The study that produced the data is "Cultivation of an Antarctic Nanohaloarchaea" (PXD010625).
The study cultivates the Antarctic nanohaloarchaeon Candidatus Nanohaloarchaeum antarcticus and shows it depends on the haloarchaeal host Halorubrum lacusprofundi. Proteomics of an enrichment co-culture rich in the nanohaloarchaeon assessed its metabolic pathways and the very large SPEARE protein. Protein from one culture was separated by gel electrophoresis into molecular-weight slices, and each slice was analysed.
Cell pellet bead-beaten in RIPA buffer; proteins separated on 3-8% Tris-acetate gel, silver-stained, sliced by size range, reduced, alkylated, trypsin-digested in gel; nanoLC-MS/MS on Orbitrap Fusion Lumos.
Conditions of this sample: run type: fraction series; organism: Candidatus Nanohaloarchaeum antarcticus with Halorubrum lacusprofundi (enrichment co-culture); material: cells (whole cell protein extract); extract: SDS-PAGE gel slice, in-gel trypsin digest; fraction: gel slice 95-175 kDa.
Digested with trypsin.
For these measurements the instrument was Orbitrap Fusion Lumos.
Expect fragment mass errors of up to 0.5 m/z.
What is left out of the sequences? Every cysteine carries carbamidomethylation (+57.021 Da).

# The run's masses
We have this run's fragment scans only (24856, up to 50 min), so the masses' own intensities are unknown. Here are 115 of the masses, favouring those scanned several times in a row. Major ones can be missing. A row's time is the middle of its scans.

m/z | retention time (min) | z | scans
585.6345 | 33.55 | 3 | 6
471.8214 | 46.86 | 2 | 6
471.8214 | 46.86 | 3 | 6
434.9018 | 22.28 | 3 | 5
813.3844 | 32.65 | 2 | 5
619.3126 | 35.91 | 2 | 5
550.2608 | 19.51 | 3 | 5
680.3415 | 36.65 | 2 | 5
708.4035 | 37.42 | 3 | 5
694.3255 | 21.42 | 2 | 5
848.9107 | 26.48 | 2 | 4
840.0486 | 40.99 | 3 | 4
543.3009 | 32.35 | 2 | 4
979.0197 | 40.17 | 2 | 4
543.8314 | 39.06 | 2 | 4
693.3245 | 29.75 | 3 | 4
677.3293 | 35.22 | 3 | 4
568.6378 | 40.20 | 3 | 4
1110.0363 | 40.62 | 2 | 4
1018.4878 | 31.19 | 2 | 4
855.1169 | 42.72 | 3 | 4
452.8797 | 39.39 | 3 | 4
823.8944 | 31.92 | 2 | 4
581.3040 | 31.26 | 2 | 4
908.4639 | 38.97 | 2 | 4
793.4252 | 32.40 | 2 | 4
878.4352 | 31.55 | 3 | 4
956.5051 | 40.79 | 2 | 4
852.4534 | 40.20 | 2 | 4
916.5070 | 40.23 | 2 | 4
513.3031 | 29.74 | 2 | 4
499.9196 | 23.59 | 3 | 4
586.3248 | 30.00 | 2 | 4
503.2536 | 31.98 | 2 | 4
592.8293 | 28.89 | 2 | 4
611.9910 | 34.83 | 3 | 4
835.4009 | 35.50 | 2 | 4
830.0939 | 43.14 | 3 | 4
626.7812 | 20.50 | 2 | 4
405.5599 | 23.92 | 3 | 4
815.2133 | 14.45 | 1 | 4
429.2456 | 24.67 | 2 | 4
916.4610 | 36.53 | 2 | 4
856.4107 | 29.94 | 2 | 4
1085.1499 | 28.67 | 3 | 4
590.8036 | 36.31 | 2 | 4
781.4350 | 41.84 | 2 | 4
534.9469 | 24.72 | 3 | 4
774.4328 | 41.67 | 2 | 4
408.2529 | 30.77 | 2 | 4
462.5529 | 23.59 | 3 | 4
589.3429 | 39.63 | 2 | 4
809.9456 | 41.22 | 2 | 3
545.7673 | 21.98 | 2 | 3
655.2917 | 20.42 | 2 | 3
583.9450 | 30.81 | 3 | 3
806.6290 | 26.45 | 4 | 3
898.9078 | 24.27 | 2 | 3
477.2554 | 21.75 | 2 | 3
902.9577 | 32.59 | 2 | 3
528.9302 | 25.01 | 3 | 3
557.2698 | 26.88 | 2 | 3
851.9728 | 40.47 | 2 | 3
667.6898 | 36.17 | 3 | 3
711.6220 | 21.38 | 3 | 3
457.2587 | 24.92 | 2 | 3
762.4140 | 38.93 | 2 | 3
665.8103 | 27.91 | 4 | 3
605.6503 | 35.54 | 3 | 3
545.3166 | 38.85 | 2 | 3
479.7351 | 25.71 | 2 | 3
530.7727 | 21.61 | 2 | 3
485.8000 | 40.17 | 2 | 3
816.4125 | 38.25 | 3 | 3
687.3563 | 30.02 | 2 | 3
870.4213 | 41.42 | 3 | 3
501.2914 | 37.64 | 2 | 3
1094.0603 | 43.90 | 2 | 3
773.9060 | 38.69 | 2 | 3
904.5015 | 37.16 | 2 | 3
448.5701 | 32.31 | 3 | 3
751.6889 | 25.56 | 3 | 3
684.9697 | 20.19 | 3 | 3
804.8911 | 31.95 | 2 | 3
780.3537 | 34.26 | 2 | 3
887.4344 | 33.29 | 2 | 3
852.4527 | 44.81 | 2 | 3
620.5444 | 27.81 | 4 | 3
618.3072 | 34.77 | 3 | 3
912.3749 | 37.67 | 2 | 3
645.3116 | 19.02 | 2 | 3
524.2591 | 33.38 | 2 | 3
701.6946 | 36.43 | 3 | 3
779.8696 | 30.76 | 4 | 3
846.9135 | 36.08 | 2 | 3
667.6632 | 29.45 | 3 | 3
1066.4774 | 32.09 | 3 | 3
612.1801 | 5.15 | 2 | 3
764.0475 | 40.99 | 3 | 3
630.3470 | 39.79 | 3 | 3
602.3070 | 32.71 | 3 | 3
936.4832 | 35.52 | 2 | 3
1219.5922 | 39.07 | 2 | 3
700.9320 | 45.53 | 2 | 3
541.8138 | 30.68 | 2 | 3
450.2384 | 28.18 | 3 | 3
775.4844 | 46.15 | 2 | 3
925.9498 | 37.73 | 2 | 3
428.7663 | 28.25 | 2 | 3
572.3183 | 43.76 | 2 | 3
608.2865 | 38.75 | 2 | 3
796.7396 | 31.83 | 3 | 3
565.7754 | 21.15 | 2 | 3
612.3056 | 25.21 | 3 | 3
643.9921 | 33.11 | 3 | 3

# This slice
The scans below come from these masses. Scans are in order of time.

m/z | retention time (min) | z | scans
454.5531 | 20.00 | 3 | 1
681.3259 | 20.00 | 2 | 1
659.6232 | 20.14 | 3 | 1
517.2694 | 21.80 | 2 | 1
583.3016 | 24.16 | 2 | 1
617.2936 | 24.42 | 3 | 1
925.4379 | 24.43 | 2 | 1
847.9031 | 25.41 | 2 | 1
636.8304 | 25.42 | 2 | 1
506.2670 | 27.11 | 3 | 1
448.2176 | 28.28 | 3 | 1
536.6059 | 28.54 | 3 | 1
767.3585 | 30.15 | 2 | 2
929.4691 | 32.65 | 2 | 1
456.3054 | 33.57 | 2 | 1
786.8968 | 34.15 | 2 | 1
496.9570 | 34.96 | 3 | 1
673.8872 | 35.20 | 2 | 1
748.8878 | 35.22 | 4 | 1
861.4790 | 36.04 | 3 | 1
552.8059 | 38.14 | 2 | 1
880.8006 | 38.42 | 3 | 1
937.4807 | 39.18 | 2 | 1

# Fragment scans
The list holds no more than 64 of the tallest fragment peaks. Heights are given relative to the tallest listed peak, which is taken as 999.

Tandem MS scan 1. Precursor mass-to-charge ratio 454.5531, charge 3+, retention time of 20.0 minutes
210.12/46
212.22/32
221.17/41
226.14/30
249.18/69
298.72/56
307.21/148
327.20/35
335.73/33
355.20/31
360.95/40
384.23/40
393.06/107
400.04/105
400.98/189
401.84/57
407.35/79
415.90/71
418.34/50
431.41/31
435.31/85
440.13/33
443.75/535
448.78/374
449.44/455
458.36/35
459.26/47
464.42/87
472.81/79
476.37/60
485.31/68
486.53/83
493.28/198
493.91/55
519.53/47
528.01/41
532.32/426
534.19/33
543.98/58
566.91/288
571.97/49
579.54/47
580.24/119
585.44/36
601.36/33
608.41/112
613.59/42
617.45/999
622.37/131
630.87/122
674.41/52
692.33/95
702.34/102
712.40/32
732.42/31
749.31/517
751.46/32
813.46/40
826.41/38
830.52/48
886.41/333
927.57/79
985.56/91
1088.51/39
Peak labels: y2+ +CK at 307.21 | y3+ +Q at 435.31 | y4+ +P at 532.32 | y5+ +C at 692.33 | y6+ +G at 749.31 | y7+ +H at 886.41 | y7++ at 443.75 | y8+ +V at 985.56 | y8++ at 493.28 | y9++ +F at 566.91 | y10++ +T at 617.45 | b4+ at 476.37 | b6++ +HG at 335.73 | b7+ +C at 830.52 | b7++ at 415.90 | b8+ +P at 927.57 | b8++ at 464.42 | b2-H2O+ at 212.22 | b4-H2O+ at 458.36 | b7-NH3+ at 813.46 | b10++ or y10-H2O++ at 608.41 | precursor-H2O+++ at 448.78
Sequence: KTFVHGCPQCK
Certainty: 0.99

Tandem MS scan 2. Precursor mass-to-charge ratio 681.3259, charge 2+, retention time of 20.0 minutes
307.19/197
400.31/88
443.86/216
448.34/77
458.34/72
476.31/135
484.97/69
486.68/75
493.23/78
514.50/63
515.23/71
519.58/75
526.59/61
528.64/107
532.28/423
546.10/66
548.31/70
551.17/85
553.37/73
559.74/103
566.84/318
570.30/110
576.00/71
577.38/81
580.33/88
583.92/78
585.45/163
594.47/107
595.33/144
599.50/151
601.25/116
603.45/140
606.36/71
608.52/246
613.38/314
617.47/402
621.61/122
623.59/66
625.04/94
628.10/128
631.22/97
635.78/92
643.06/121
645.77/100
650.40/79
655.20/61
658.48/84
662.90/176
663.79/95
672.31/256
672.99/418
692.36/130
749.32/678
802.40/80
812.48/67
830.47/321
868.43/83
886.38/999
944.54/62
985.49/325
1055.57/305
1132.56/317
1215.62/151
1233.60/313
Same neutral mass as scan 1, in a different charge state and at about the same time. The peaks in common include scan 1's y5+, y6+, y7+, y7++, y8+, y8++, y9++ and y10++.
Peak labels: y2+ +CK at 307.19 | y4+ +PQ at 532.28 | y5+ +C at 692.36 | y6+ +G at 749.32 | y7+ +H at 886.38 | y7++ at 443.86 | y8+ +V at 985.49 | y8++ at 493.23 | y9+ +F at 1132.56 | y9++ at 566.84 | y10+ +T at 1233.60 | y10++ at 617.47 | b4+ at 476.31 | b5+ +H at 613.38 | b7+ +GC at 830.47 | b9+ +PQ at 1055.57 | b10+ +C at 1215.62 | y4-NH3+ at 515.23 | y7-H2O+ at 868.43 | b4-H2O+ at 458.34 | b5-H2O+ at 595.33 | b7-H2O+ at 812.48 | a4+ at 448.34 | a7+ at 802.40 | b10++ or y10-H2O++ at 608.52 | precursor-H2O++ at 672.31
Sequence: KTFVHGCPQCK
Certainty: 0.99

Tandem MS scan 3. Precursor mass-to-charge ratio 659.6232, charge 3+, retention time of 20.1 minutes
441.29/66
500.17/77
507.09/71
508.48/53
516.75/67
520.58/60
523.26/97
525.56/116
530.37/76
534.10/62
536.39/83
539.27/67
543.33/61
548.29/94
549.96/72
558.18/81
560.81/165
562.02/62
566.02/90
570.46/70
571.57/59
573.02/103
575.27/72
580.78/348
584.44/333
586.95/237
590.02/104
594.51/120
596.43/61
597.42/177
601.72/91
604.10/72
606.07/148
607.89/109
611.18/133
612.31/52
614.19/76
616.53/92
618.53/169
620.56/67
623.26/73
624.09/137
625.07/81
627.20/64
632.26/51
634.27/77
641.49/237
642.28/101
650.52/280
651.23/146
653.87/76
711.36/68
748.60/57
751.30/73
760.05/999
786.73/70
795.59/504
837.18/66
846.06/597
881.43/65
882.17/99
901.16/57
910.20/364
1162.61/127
Peak labels: y5+ at 548.29 | y10++ at 560.81 | y11++ +D at 618.53 | y13++ +AD at 711.36 | y14++ +P at 760.05 | y15++ +A at 795.59 | y16++ +T at 846.06 | y17++ +A at 881.43 | y18++ +G at 910.20 | b8+ at 627.20 | b18+++ at 586.95 | b6-H2O+ at 441.29
Sequence: GTGATAPADDEARTDRGDNS
Certainty: 0.99

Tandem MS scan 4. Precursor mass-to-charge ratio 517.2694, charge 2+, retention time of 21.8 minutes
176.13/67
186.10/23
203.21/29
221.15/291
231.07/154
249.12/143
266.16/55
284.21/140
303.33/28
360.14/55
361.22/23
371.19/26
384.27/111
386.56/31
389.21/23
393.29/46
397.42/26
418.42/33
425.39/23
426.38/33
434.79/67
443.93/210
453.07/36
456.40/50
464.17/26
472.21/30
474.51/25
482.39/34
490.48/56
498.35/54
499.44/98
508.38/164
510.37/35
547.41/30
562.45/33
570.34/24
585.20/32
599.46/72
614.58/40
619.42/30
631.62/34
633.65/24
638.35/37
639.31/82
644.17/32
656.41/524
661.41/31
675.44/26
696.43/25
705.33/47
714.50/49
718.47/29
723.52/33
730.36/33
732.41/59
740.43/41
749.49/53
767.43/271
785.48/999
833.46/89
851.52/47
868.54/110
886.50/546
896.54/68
Peak labels: y2+ +HK at 284.21 | y3+ +I at 397.42 | y4+ +T at 498.35 | y5+ +T at 599.46 | y6+ +G at 656.41 | y7+ +E at 785.48 | y8+ +T at 886.50 | y8++ at 443.93 | b2+ +FT at 249.12 | y2-H2O+ at 266.16 | y6-H2O+ at 638.35 | y6-NH3+ at 639.31 | y7-H2O+ at 767.43 | y7-H2O++ at 384.27 | y8-H2O+ at 868.54 | b2-H2O+ at 231.07 | b3-H2O+ at 360.14 | b7-H2O+ at 732.41 | a2+ at 221.15 | precursor-H2O++ at 508.38
Sequence: FTEGTTIHK
Certainty: 0.99

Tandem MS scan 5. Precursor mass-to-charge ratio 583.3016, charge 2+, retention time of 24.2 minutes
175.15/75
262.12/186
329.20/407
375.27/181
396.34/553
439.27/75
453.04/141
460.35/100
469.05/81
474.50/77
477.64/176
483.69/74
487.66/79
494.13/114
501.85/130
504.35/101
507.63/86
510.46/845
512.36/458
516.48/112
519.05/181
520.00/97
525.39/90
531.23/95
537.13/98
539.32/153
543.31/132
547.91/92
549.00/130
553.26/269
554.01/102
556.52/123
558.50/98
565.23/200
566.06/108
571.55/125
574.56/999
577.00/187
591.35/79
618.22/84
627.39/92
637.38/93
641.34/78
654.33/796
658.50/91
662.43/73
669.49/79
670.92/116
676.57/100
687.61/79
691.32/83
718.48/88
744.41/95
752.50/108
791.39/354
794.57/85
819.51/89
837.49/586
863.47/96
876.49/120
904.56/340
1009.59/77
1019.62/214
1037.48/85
Peak labels: y2+ +DK at 262.12 | y3+ +L at 375.27 | y4+ +H at 512.36 | y5+ +D at 627.39 | y7+ +PL at 837.49 | y9+ +GD at 1009.59 | b3+ +RGD at 329.20 | b5+ +PL at 539.32 | b6+ +D at 654.33 | b7+ +H at 791.39 | b7++ at 396.34 | b8+ +L at 904.56 | b9+ +D at 1019.62 | b9++ at 510.46 | y7-H2O+ at 819.51 | b6-NH3+ at 637.38 | a8+ at 876.49 | precursor-H2O++ at 574.56
Sequence: RGDPLDHLDK
Certainty: 0.99

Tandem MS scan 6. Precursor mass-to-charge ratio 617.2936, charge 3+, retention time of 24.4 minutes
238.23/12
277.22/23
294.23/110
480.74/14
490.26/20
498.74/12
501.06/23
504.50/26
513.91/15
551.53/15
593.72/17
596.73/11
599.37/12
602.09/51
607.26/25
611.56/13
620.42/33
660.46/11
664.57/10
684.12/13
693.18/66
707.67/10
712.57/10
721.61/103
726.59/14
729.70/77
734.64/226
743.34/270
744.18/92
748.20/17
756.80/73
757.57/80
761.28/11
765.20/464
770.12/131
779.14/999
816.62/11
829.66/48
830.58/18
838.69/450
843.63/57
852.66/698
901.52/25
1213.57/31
Peak labels: y2+ +FQ at 294.23 | y6+ at 620.42 | b8++ at 501.06 | b12++ at 693.18 | b13++ +T at 743.34 | b14++ +A at 779.14 | b15++ +F at 852.66 | y2-NH3+ at 277.22 | b10-NH3+ at 1213.57 | b13-H2O++ at 734.64 | b14-H2O++ at 770.12
Sequence: RSEVNREETEPGTAFQ
Certainty: 0.99

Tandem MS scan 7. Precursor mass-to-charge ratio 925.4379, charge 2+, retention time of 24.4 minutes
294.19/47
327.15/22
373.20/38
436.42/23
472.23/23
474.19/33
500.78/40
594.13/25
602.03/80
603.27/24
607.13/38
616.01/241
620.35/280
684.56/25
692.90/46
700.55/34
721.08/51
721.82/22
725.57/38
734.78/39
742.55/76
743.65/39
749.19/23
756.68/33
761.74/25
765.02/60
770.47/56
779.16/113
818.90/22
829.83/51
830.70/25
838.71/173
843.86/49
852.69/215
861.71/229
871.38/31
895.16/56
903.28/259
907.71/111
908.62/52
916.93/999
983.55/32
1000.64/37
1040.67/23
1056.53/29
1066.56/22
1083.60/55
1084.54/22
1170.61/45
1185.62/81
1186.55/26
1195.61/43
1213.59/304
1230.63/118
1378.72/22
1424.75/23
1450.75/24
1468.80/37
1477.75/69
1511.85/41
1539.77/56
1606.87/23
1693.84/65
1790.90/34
The same neutral mass as scan 6, at another charge and at about the same time. The peaks in common include that scan's b14++, b15++, y2+ and y6+.
Peak labels: y2+ +FQ at 294.19 | y6+ at 620.35 | y12+ at 1378.72 | y13+ +V at 1477.75 | y14+ +E at 1606.87 | y15+ +S at 1693.84 | b3+ +RSE at 373.20 | b4+ +V at 472.23 | b6+ +NR at 742.55 | b7+ +E at 871.38 | b8+ +E at 1000.64 | b10+ +TE at 1230.63 | b10++ at 616.01 | b14++ at 779.16 | b15++ +F at 852.69 | y15-H2O++ at 838.71 | b8-NH3+ at 983.55 | b9-H2O+ at 1083.60 | b10-NH3+ at 1213.59 | b13-NH3+ at 1468.80 | b14-NH3+ at 1539.77 | b6+ 13C at 743.65
Sequence: RSEVNREETEPGTAFQ
Certainty: 0.99

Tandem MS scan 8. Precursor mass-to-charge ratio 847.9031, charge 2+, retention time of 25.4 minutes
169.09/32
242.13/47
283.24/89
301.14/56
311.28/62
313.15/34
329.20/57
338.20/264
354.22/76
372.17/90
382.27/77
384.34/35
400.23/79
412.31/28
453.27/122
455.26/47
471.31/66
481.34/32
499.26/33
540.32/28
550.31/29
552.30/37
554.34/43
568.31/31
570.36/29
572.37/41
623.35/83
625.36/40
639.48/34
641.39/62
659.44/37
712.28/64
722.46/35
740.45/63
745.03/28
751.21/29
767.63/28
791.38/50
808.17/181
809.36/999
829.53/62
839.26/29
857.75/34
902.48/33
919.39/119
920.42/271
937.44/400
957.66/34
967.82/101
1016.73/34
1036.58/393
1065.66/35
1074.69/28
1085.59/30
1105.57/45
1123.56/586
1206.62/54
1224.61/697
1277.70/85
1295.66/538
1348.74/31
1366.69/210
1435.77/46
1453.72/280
Peak labels: y2+ +YR at 338.20 | y4+ +DD at 568.31 | y5+ +G at 625.36 | y6+ +S at 712.28 | y7+ +P at 809.36 | y8+ +Q at 937.44 | y9+ +V at 1036.58 | y10+ +S at 1123.56 | y11+ +T at 1224.61 | y12+ +A at 1295.66 | y13+ +A at 1366.69 | y14+ +S at 1453.72 | b3+ +AAV at 242.13 | b4+ +S at 329.20 | b5+ +A at 400.23 | b6+ +A at 471.31 | b7+ +T at 572.37 | b8+ +S at 659.44 | y4-H2O+ at 550.31 | y7-H2O+ at 791.38 | y8-H2O+ at 919.39 | y8-NH3+ at 920.42 | y10-H2O+ at 1105.57 | y11-H2O+ at 1206.62 | y12-H2O+ at 1277.70 | y13-H2O+ at 1348.74 | y14-H2O+ at 1435.77 | b4-H2O+ at 311.28 | b5-H2O+ at 382.27 | b7-H2O+ at 554.34 | b8-H2O+ at 641.39 | b9-H2O+ at 740.45 | a4+ at 301.14 | a5+ at 372.17 | y3+ or b6-H2O+ at 453.27
Sequence: AAVSAATSVQPSGDDYR
Certainty: 0.99

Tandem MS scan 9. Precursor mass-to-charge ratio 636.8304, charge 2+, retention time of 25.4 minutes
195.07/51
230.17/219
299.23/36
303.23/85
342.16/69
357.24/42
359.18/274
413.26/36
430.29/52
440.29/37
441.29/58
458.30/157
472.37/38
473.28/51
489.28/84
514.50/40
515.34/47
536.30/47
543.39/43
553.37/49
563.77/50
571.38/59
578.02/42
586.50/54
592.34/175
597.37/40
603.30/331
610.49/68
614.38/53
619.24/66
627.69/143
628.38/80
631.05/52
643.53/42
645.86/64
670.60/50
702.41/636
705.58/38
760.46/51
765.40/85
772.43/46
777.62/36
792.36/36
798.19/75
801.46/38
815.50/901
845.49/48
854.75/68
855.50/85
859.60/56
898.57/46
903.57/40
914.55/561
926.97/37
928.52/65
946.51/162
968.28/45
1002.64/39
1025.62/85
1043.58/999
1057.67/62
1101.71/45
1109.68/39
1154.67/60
Peak labels: y3+ +AGR at 303.23 | y5+ +AD at 489.28 | y6+ +N at 603.30 | y7+ +V at 702.41 | y8+ +I at 815.50 | y9+ +V at 914.55 | y10+ +E at 1043.58 | b2+ +TQ at 230.17 | b3+ +E at 359.18 | b4+ +V at 458.30 | b5+ +I at 571.38 | b8+ +VNA at 855.50 | y10-H2O+ at 1025.62 | y11-NH3+ at 1154.67 | b3-NH3+ at 342.16 | b4-H2O+ at 440.29 | b4-NH3+ at 441.29 | b5-H2O+ at 553.37 | a4+ at 430.29 | a5+ at 543.39 | precursor-H2O++ at 627.69
Sequence: TQEVIVNADAGR
Certainty: 0.99

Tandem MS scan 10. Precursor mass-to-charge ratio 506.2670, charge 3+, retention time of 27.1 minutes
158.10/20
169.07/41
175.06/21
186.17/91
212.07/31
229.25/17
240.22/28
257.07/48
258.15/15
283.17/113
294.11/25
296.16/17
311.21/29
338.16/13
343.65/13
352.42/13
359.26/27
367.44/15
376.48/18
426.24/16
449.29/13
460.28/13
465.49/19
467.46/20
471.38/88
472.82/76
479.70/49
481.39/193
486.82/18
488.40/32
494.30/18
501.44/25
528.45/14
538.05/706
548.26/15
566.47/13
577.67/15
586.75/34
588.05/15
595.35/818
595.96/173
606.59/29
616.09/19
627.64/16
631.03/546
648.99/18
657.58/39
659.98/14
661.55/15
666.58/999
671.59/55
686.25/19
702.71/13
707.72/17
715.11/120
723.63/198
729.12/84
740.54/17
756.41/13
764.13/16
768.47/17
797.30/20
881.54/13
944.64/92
Peak labels: y1+ +R at 175.06 | y4+ +EQY at 595.35 | y7++ +PIR at 481.39 | y8++ +L at 538.05 | y8+++ at 359.26 | y10++ +AD at 631.03 | y11++ +A at 666.58 | y12++ +N at 723.63 | b2+ +AN at 186.17 | b3+ +A at 257.07 | y7-NH3+ at 944.64 | y11-H2O++ at 657.58 | b2-NH3+ at 169.07 | b3-NH3+ at 240.22 | b4-NH3+ at 311.21
Sequence: ANAADLPIREQYR
Certainty: 0.99

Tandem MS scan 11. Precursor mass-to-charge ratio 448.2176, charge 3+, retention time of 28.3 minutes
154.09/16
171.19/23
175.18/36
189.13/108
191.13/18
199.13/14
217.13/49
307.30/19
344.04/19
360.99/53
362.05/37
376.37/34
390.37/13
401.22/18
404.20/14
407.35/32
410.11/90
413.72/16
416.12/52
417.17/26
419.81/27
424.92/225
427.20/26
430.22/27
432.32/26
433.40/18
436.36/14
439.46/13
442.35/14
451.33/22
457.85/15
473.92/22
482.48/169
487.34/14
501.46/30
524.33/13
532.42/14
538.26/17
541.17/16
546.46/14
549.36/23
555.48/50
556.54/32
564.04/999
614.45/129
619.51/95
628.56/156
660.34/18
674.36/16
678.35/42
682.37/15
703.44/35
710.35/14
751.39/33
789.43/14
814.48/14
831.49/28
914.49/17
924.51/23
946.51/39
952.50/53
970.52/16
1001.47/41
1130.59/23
Peak labels: y1+ +R at 175.18 | y5++ at 360.99 | y6++ +Q at 424.92 | y7++ +D at 482.48 | y8++ +Y at 564.04 | y9++ +E at 628.56 | b2+ +SE at 217.13 | y5-NH3+ at 703.44 | y6-NH3+ at 831.49 | y7-NH3+ at 946.51 | y9-H2O++ at 619.51 | a2+ at 189.13
Sequence: SEYDQFRLER
Certainty: 0.98

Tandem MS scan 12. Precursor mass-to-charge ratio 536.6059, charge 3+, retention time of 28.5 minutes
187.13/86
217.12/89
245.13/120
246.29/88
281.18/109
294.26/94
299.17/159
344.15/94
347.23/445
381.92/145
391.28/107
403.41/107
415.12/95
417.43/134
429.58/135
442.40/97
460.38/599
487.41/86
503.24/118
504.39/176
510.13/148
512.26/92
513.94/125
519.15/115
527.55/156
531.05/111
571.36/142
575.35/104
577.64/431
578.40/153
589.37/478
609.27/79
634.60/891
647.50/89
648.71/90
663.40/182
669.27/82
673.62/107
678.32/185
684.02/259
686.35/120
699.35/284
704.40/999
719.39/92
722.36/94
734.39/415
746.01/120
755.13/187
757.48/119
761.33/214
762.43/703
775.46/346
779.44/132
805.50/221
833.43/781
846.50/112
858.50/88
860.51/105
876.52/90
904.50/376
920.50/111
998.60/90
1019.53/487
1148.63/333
Peak labels: y3+ +TAR at 347.23 | y4+ +L at 460.38 | y5+ +E at 589.37 | y6+ +D at 704.40 | y7+ +A at 775.46 | y8+ +A at 846.50 | y12++ at 673.62 | y13++ +Y at 755.13 | b5+ at 647.50 | b6+ +D at 762.43 | b6++ at 381.92 | b7+ +A at 833.43 | b7++ at 417.43 | b8+ +A at 904.50 | b9+ +D at 1019.53 | b10+ +E at 1148.63 | y5-H2O+ at 571.36 | y6-H2O+ at 686.35 | b2-H2O+ at 245.13 | a3+ at 391.28 | a6+ at 734.39
Sequence: VYRDLDAADELTAR
Certainty: 0.99

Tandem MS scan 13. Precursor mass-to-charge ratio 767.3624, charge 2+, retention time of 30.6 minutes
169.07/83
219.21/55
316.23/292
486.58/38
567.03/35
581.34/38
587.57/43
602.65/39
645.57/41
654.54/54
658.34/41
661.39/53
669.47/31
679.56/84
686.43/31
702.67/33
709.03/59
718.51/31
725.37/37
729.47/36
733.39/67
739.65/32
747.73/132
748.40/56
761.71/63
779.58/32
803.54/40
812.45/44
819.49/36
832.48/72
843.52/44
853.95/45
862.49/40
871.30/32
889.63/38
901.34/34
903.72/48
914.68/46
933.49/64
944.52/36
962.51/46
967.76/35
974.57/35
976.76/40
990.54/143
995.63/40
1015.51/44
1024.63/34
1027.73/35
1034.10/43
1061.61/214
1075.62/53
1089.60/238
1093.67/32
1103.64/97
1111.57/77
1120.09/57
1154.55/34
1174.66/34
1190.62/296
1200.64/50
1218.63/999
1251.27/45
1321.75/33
Peak labels: y2+ +AE at 219.21 | y3+ +P at 316.23 | b7+ at 733.39 | b8+ +V at 832.48 | b9+ +T at 933.49 | b10+ +G at 990.54 | b11+ +V at 1089.60 | b12+ +E at 1218.63 | b12-H2O+ at 1200.64 | a10+ at 962.51 | a11+ at 1061.61 | a12+ at 1190.62
Sequence: DGGARFEVTGVEPAE
Certainty: 0.90

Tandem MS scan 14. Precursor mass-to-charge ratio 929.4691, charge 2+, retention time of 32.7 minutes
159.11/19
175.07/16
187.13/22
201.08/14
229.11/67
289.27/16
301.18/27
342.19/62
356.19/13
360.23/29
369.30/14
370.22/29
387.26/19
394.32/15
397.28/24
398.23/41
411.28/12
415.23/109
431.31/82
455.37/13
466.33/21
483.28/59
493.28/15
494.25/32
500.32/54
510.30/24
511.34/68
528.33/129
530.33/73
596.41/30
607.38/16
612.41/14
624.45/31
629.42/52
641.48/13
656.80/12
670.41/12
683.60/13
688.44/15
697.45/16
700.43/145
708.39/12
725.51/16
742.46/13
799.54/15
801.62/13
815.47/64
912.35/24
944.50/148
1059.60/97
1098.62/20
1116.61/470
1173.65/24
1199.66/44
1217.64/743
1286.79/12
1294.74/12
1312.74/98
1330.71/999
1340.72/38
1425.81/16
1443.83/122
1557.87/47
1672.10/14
Peak labels: none made
Sequence: no reliable match

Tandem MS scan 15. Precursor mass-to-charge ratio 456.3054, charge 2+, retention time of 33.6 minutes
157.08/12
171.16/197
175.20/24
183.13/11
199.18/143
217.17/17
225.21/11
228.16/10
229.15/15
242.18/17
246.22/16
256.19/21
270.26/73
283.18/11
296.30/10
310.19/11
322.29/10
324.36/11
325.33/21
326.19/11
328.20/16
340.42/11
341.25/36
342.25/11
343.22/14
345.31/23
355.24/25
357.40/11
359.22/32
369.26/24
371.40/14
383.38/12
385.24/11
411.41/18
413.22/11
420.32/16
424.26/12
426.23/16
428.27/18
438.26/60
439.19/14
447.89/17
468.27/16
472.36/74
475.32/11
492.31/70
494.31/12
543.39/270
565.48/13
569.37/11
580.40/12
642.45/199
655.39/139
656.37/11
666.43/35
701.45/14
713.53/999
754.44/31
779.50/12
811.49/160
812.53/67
Peak labels: y1+ +R at 175.20 | y3+ +LA at 359.22 | y4+ +L at 472.36 | y5+ +A at 543.39 | y6+ +V at 642.45 | y7+ +A at 713.53 | b2+ +VV at 199.18 | b3+ +A at 270.26 | b4+ +V at 369.26 | b7+ +ALL at 666.43 | a2+ at 171.16
Sequence: VVAVALLAR
Certainty: 0.99

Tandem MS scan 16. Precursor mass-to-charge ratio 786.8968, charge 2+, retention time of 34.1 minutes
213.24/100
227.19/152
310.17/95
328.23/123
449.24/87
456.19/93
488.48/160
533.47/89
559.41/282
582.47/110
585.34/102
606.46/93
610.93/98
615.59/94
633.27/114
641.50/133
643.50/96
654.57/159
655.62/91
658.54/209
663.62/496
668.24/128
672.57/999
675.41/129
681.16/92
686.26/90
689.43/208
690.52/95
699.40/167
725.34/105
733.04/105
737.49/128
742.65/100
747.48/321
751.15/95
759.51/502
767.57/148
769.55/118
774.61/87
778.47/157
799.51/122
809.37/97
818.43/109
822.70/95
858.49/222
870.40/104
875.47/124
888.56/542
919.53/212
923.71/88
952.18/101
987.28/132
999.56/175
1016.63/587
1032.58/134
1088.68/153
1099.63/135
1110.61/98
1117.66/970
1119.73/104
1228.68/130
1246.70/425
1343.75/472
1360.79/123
Peak labels: y4+ at 488.48 | y5+ +A at 559.41 | y6+ +V at 658.54 | y7+ +T at 759.51 | y8+ +E at 888.56 | y9+ +Q at 1016.63 | y10+ +T at 1117.66 | y11+ +E at 1246.70 | y12+ +P at 1343.75 | y12++ at 672.57 | b4+ at 456.19 | y9-NH3+ at 999.56 | y10-H2O+ at 1099.63 | y11-H2O+ at 1228.68 | y12-H2O++ at 663.62 | b3-NH3+ at 310.17 | b6-NH3+ at 668.24
Sequence: NDPETQETVASLLR
Certainty: 0.99

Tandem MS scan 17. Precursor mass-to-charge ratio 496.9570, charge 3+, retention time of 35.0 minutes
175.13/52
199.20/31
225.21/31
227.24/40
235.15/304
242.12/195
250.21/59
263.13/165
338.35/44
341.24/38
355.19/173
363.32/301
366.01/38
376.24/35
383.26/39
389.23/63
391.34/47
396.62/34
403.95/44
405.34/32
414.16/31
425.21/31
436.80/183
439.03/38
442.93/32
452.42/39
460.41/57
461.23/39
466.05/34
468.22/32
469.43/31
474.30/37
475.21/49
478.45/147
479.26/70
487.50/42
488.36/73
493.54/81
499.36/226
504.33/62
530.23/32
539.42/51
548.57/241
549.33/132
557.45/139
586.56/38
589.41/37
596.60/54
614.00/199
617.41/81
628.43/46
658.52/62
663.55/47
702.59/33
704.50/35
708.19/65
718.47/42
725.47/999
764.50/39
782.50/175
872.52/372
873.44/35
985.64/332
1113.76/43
Peak labels: y1+ +R at 175.13 | y4+ +PVK at 499.36 | y4++ at 250.21 | y5+ +E at 628.43 | y6+ +P at 725.47 | y6++ at 363.32 | y7+ +F at 872.52 | y7++ at 436.80 | y8+ +L at 985.64 | y8++ at 493.54 | y9+ +Q at 1113.76 | y9++ at 557.45 | y10++ +I at 614.00 | y11++ +V at 663.55 | b2+ +YV at 263.13 | b3+ +I at 376.24 | b4+ +Q at 504.33 | b5+ +L at 617.41 | b6+ +F at 764.50 | y9-H2O++ at 548.57 | a2+ at 235.15 | a5+ at 589.41 | y7+ 13C at 873.44
Sequence: YVIQLFPEPVKR
Certainty: 0.99

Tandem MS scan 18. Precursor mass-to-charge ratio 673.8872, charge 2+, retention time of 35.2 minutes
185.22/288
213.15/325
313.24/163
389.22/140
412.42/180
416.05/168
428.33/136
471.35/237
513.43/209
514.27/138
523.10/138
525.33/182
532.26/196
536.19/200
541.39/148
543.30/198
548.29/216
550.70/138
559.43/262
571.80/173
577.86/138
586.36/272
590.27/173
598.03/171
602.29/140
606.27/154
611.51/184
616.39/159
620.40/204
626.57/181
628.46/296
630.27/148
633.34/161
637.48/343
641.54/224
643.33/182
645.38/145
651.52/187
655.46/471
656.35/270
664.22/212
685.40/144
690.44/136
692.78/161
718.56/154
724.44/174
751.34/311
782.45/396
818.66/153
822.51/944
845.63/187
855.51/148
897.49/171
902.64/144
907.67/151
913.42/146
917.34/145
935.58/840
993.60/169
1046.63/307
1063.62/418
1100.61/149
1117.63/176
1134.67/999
Peak labels: y3+ +IEK at 389.22 | y5+ +TF at 637.48 | y6+ +N at 751.34 | y7+ +A at 822.51 | y8+ +L at 935.58 | y9+ +Q at 1063.62 | y10+ +A at 1134.67 | b2+ +VL at 213.15 | b4+ +AQ at 412.42 | b5+ +L at 525.33 | y5-NH3+ at 620.40 | y9-NH3+ at 1046.63 | y10-NH3+ at 1117.63 | a2+ at 185.22
Sequence: VLAQLANTFIEK
Certainty: 0.99

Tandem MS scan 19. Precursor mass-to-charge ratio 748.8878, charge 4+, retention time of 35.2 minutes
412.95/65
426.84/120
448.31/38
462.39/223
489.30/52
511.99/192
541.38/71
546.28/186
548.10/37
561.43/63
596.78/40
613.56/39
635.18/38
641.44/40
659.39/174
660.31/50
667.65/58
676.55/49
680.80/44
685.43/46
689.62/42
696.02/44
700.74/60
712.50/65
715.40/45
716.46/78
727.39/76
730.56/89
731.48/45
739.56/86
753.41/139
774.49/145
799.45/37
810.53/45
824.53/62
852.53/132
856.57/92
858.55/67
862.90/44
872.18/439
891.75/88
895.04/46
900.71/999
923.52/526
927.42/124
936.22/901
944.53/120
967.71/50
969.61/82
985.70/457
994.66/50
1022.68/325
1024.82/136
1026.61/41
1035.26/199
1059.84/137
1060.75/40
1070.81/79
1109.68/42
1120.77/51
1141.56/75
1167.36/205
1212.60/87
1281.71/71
Peak labels: y4+ at 489.30 | y5+ +G at 546.28 | y6+ +L at 659.39 | y7+ +D at 774.49 | y9+ +AV at 944.53 | y16++ at 872.18 | y17++ +G at 900.71 | y18++ +A at 936.22 | y19++ +V at 985.70 | y20++ +V at 1035.26 | y21++ +A at 1070.81 | b5+ at 541.38 | b7+ +PD at 753.41 | b8+ +V at 852.53 | b8++ at 426.84 | b9+ +A at 923.52 | b9++ at 462.39 | b10+ +V at 1022.68 | b10++ at 511.99 | b11++ +V at 561.43 | b20++ at 1024.82 | b22++ +AV at 1109.68 | b23++ +D at 1167.36 | y6-H2O+ at 641.44 | y11-NH3+ at 1141.56 | a8+ at 824.53 | y6+ 13C at 660.31
Sequence: LRDGVPDVAVVAGPTDRDVDAVDLGGWAR as its M+1 isotope
Certainty: 0.99

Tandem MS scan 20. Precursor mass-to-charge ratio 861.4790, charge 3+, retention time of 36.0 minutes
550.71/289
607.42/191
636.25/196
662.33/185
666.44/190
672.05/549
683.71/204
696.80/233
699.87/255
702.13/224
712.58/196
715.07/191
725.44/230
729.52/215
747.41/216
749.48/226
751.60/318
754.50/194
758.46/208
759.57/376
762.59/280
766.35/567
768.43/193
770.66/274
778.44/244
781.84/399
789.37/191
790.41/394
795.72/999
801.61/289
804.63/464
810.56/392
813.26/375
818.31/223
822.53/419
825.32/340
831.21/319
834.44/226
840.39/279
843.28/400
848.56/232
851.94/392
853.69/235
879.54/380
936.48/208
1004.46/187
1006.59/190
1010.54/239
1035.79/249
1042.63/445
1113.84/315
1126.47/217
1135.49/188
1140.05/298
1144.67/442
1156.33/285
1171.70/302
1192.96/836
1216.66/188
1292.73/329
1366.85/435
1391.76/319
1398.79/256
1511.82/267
Peak labels: y7+ at 766.35 | y8+ +L at 879.54 | y9+ +Y at 1042.63 | y10+ +E at 1171.70 | y12+ +NL at 1398.79 | y12++ at 699.87 | y14++ +QV at 813.26 | y22++ at 1192.96 | y22+++ at 795.72 | y13++ or y7-NH3+ at 749.48
Sequence: VVPPGTGIVHQVNLEYLGQVVHAR
Certainty: 0.90

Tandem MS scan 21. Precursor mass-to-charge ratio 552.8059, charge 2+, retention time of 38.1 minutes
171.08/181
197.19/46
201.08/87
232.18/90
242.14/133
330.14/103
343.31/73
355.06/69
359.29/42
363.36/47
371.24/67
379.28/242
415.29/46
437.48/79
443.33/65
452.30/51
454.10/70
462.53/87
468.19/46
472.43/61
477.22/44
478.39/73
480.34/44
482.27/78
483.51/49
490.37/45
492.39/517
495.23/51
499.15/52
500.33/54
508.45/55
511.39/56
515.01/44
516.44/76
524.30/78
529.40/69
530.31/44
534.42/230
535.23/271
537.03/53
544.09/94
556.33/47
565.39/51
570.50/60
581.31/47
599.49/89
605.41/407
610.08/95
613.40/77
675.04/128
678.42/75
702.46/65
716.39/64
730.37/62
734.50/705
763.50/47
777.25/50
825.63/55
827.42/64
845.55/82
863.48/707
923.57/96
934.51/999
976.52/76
Peak labels: y2+ +GR at 232.18 | y3+ +F at 379.28 | y4+ +L at 492.39 | y5+ +I at 605.41 | y6+ +E at 734.50 | y7+ +E at 863.48 | y8+ +A at 934.51 | y9++ +L at 524.30 | b2+ +GL at 171.08 | b3+ +A at 242.14 | b4+ +E at 371.24 | b5+ +E at 500.33 | b6+ +I at 613.40 | y6-H2O+ at 716.39 | b5-H2O+ at 482.27 | a4+ at 343.31 | a8+ or y7-H2O+ at 845.55 | precursor-H2O++ at 544.09
Sequence: GLAEEILFGR
Certainty: 0.99

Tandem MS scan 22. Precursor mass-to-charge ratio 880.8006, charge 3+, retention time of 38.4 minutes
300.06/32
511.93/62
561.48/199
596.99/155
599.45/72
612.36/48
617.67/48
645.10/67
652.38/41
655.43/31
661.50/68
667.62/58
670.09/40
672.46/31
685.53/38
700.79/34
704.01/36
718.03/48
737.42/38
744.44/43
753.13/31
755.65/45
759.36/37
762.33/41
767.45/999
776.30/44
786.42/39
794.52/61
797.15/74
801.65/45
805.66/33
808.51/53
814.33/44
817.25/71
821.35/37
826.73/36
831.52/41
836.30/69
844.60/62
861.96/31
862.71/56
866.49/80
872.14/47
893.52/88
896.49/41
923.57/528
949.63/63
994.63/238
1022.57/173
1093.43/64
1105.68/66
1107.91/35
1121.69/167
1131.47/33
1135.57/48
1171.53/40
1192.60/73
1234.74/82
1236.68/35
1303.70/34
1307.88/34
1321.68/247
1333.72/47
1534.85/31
Peak labels: y5+ at 599.45 | y8+ +VPA at 866.49 | y9+ +G at 923.57 | y10+ +A at 994.63 | y11+ +L at 1107.91 | y12+ +E at 1236.68 | y13+ +A at 1307.88 | y14++ +V at 704.01 | b7+ at 612.36 | b9+ +SS at 786.42 | b10+ +Y at 949.63 | b12+ +GV at 1105.68 | b13+ +E at 1234.74 | b14+ +V at 1333.72 | b14++ at 667.62 | y6-H2O+ at 652.38 | y7+ or b16++ at 767.45
Sequence: IVPGASSSSYGVEVAELAGVPAPVVER
Certainty: 0.99

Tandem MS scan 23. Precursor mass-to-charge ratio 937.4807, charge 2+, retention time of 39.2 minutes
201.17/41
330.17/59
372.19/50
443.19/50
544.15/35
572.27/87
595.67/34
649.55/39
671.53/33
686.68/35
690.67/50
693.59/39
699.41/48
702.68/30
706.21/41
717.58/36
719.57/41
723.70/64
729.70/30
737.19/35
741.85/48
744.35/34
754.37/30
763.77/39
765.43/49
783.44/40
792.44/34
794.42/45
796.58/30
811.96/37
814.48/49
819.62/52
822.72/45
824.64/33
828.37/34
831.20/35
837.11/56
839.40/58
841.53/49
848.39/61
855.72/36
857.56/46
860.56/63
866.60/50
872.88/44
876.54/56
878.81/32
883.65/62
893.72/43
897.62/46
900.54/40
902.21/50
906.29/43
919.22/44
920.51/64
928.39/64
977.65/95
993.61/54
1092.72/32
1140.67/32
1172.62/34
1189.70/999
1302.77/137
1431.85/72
Peak labels: y8+ at 977.65 | y9+ +D at 1092.72 | y10+ +P at 1189.70 | y11+ +I at 1302.77 | y12+ +Q[+0.9840] at 1431.85 | b2+ +AE at 201.17 | b3+ +E at 330.17 | b4+ +L at 443.19 | b5+ +Q[+0.9840] at 572.27 | y10-NH3+ at 1172.62 | b7-NH3+ at 765.43 | a7+ at 754.37
Sequence: AEELQ[+0.9840]IPDETFQAIIR
Certainty: 0.99

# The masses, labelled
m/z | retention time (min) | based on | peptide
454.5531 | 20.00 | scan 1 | KTFVHGCPQCK
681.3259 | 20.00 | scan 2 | KTFVHGCPQCK
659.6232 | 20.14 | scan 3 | GTGATAPADDEARTDRGDNS
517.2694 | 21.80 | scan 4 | FTEGTTIHK
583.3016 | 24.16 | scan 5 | RGDPLDHLDK
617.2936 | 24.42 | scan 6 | RSEVNREETEPGTAFQ
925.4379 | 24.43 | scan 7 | RSEVNREETEPGTAFQ
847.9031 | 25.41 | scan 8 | AAVSAATSVQPSGDDYR
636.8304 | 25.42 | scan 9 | TQEVIVNADAGR
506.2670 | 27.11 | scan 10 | ANAADLPIREQYR
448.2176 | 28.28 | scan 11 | SEYDQFRLER
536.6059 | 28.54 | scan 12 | VYRDLDAADELTAR
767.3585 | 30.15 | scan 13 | DGGARFEVTGVEPAE
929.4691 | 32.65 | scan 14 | no label
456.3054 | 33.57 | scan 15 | VVAVALLAR
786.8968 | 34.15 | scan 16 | NDPETQETVASLLR
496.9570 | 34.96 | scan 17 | YVIQLFPEPVKR
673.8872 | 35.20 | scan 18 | VLAQLANTFIEK
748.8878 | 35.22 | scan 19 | LRDGVPDVAVVAGPTDRDVDAVDLGGWAR as its M+1 isotope
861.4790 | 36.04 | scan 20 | VVPPGTGIVHQVNLEYLGQVVHAR
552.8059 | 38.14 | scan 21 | GLAEEILFGR
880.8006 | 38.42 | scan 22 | IVPGASSSSYGVEVAELAGVPAPVVER
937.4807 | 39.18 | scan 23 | AEELQ[+0.9840]IPDETFQAIIR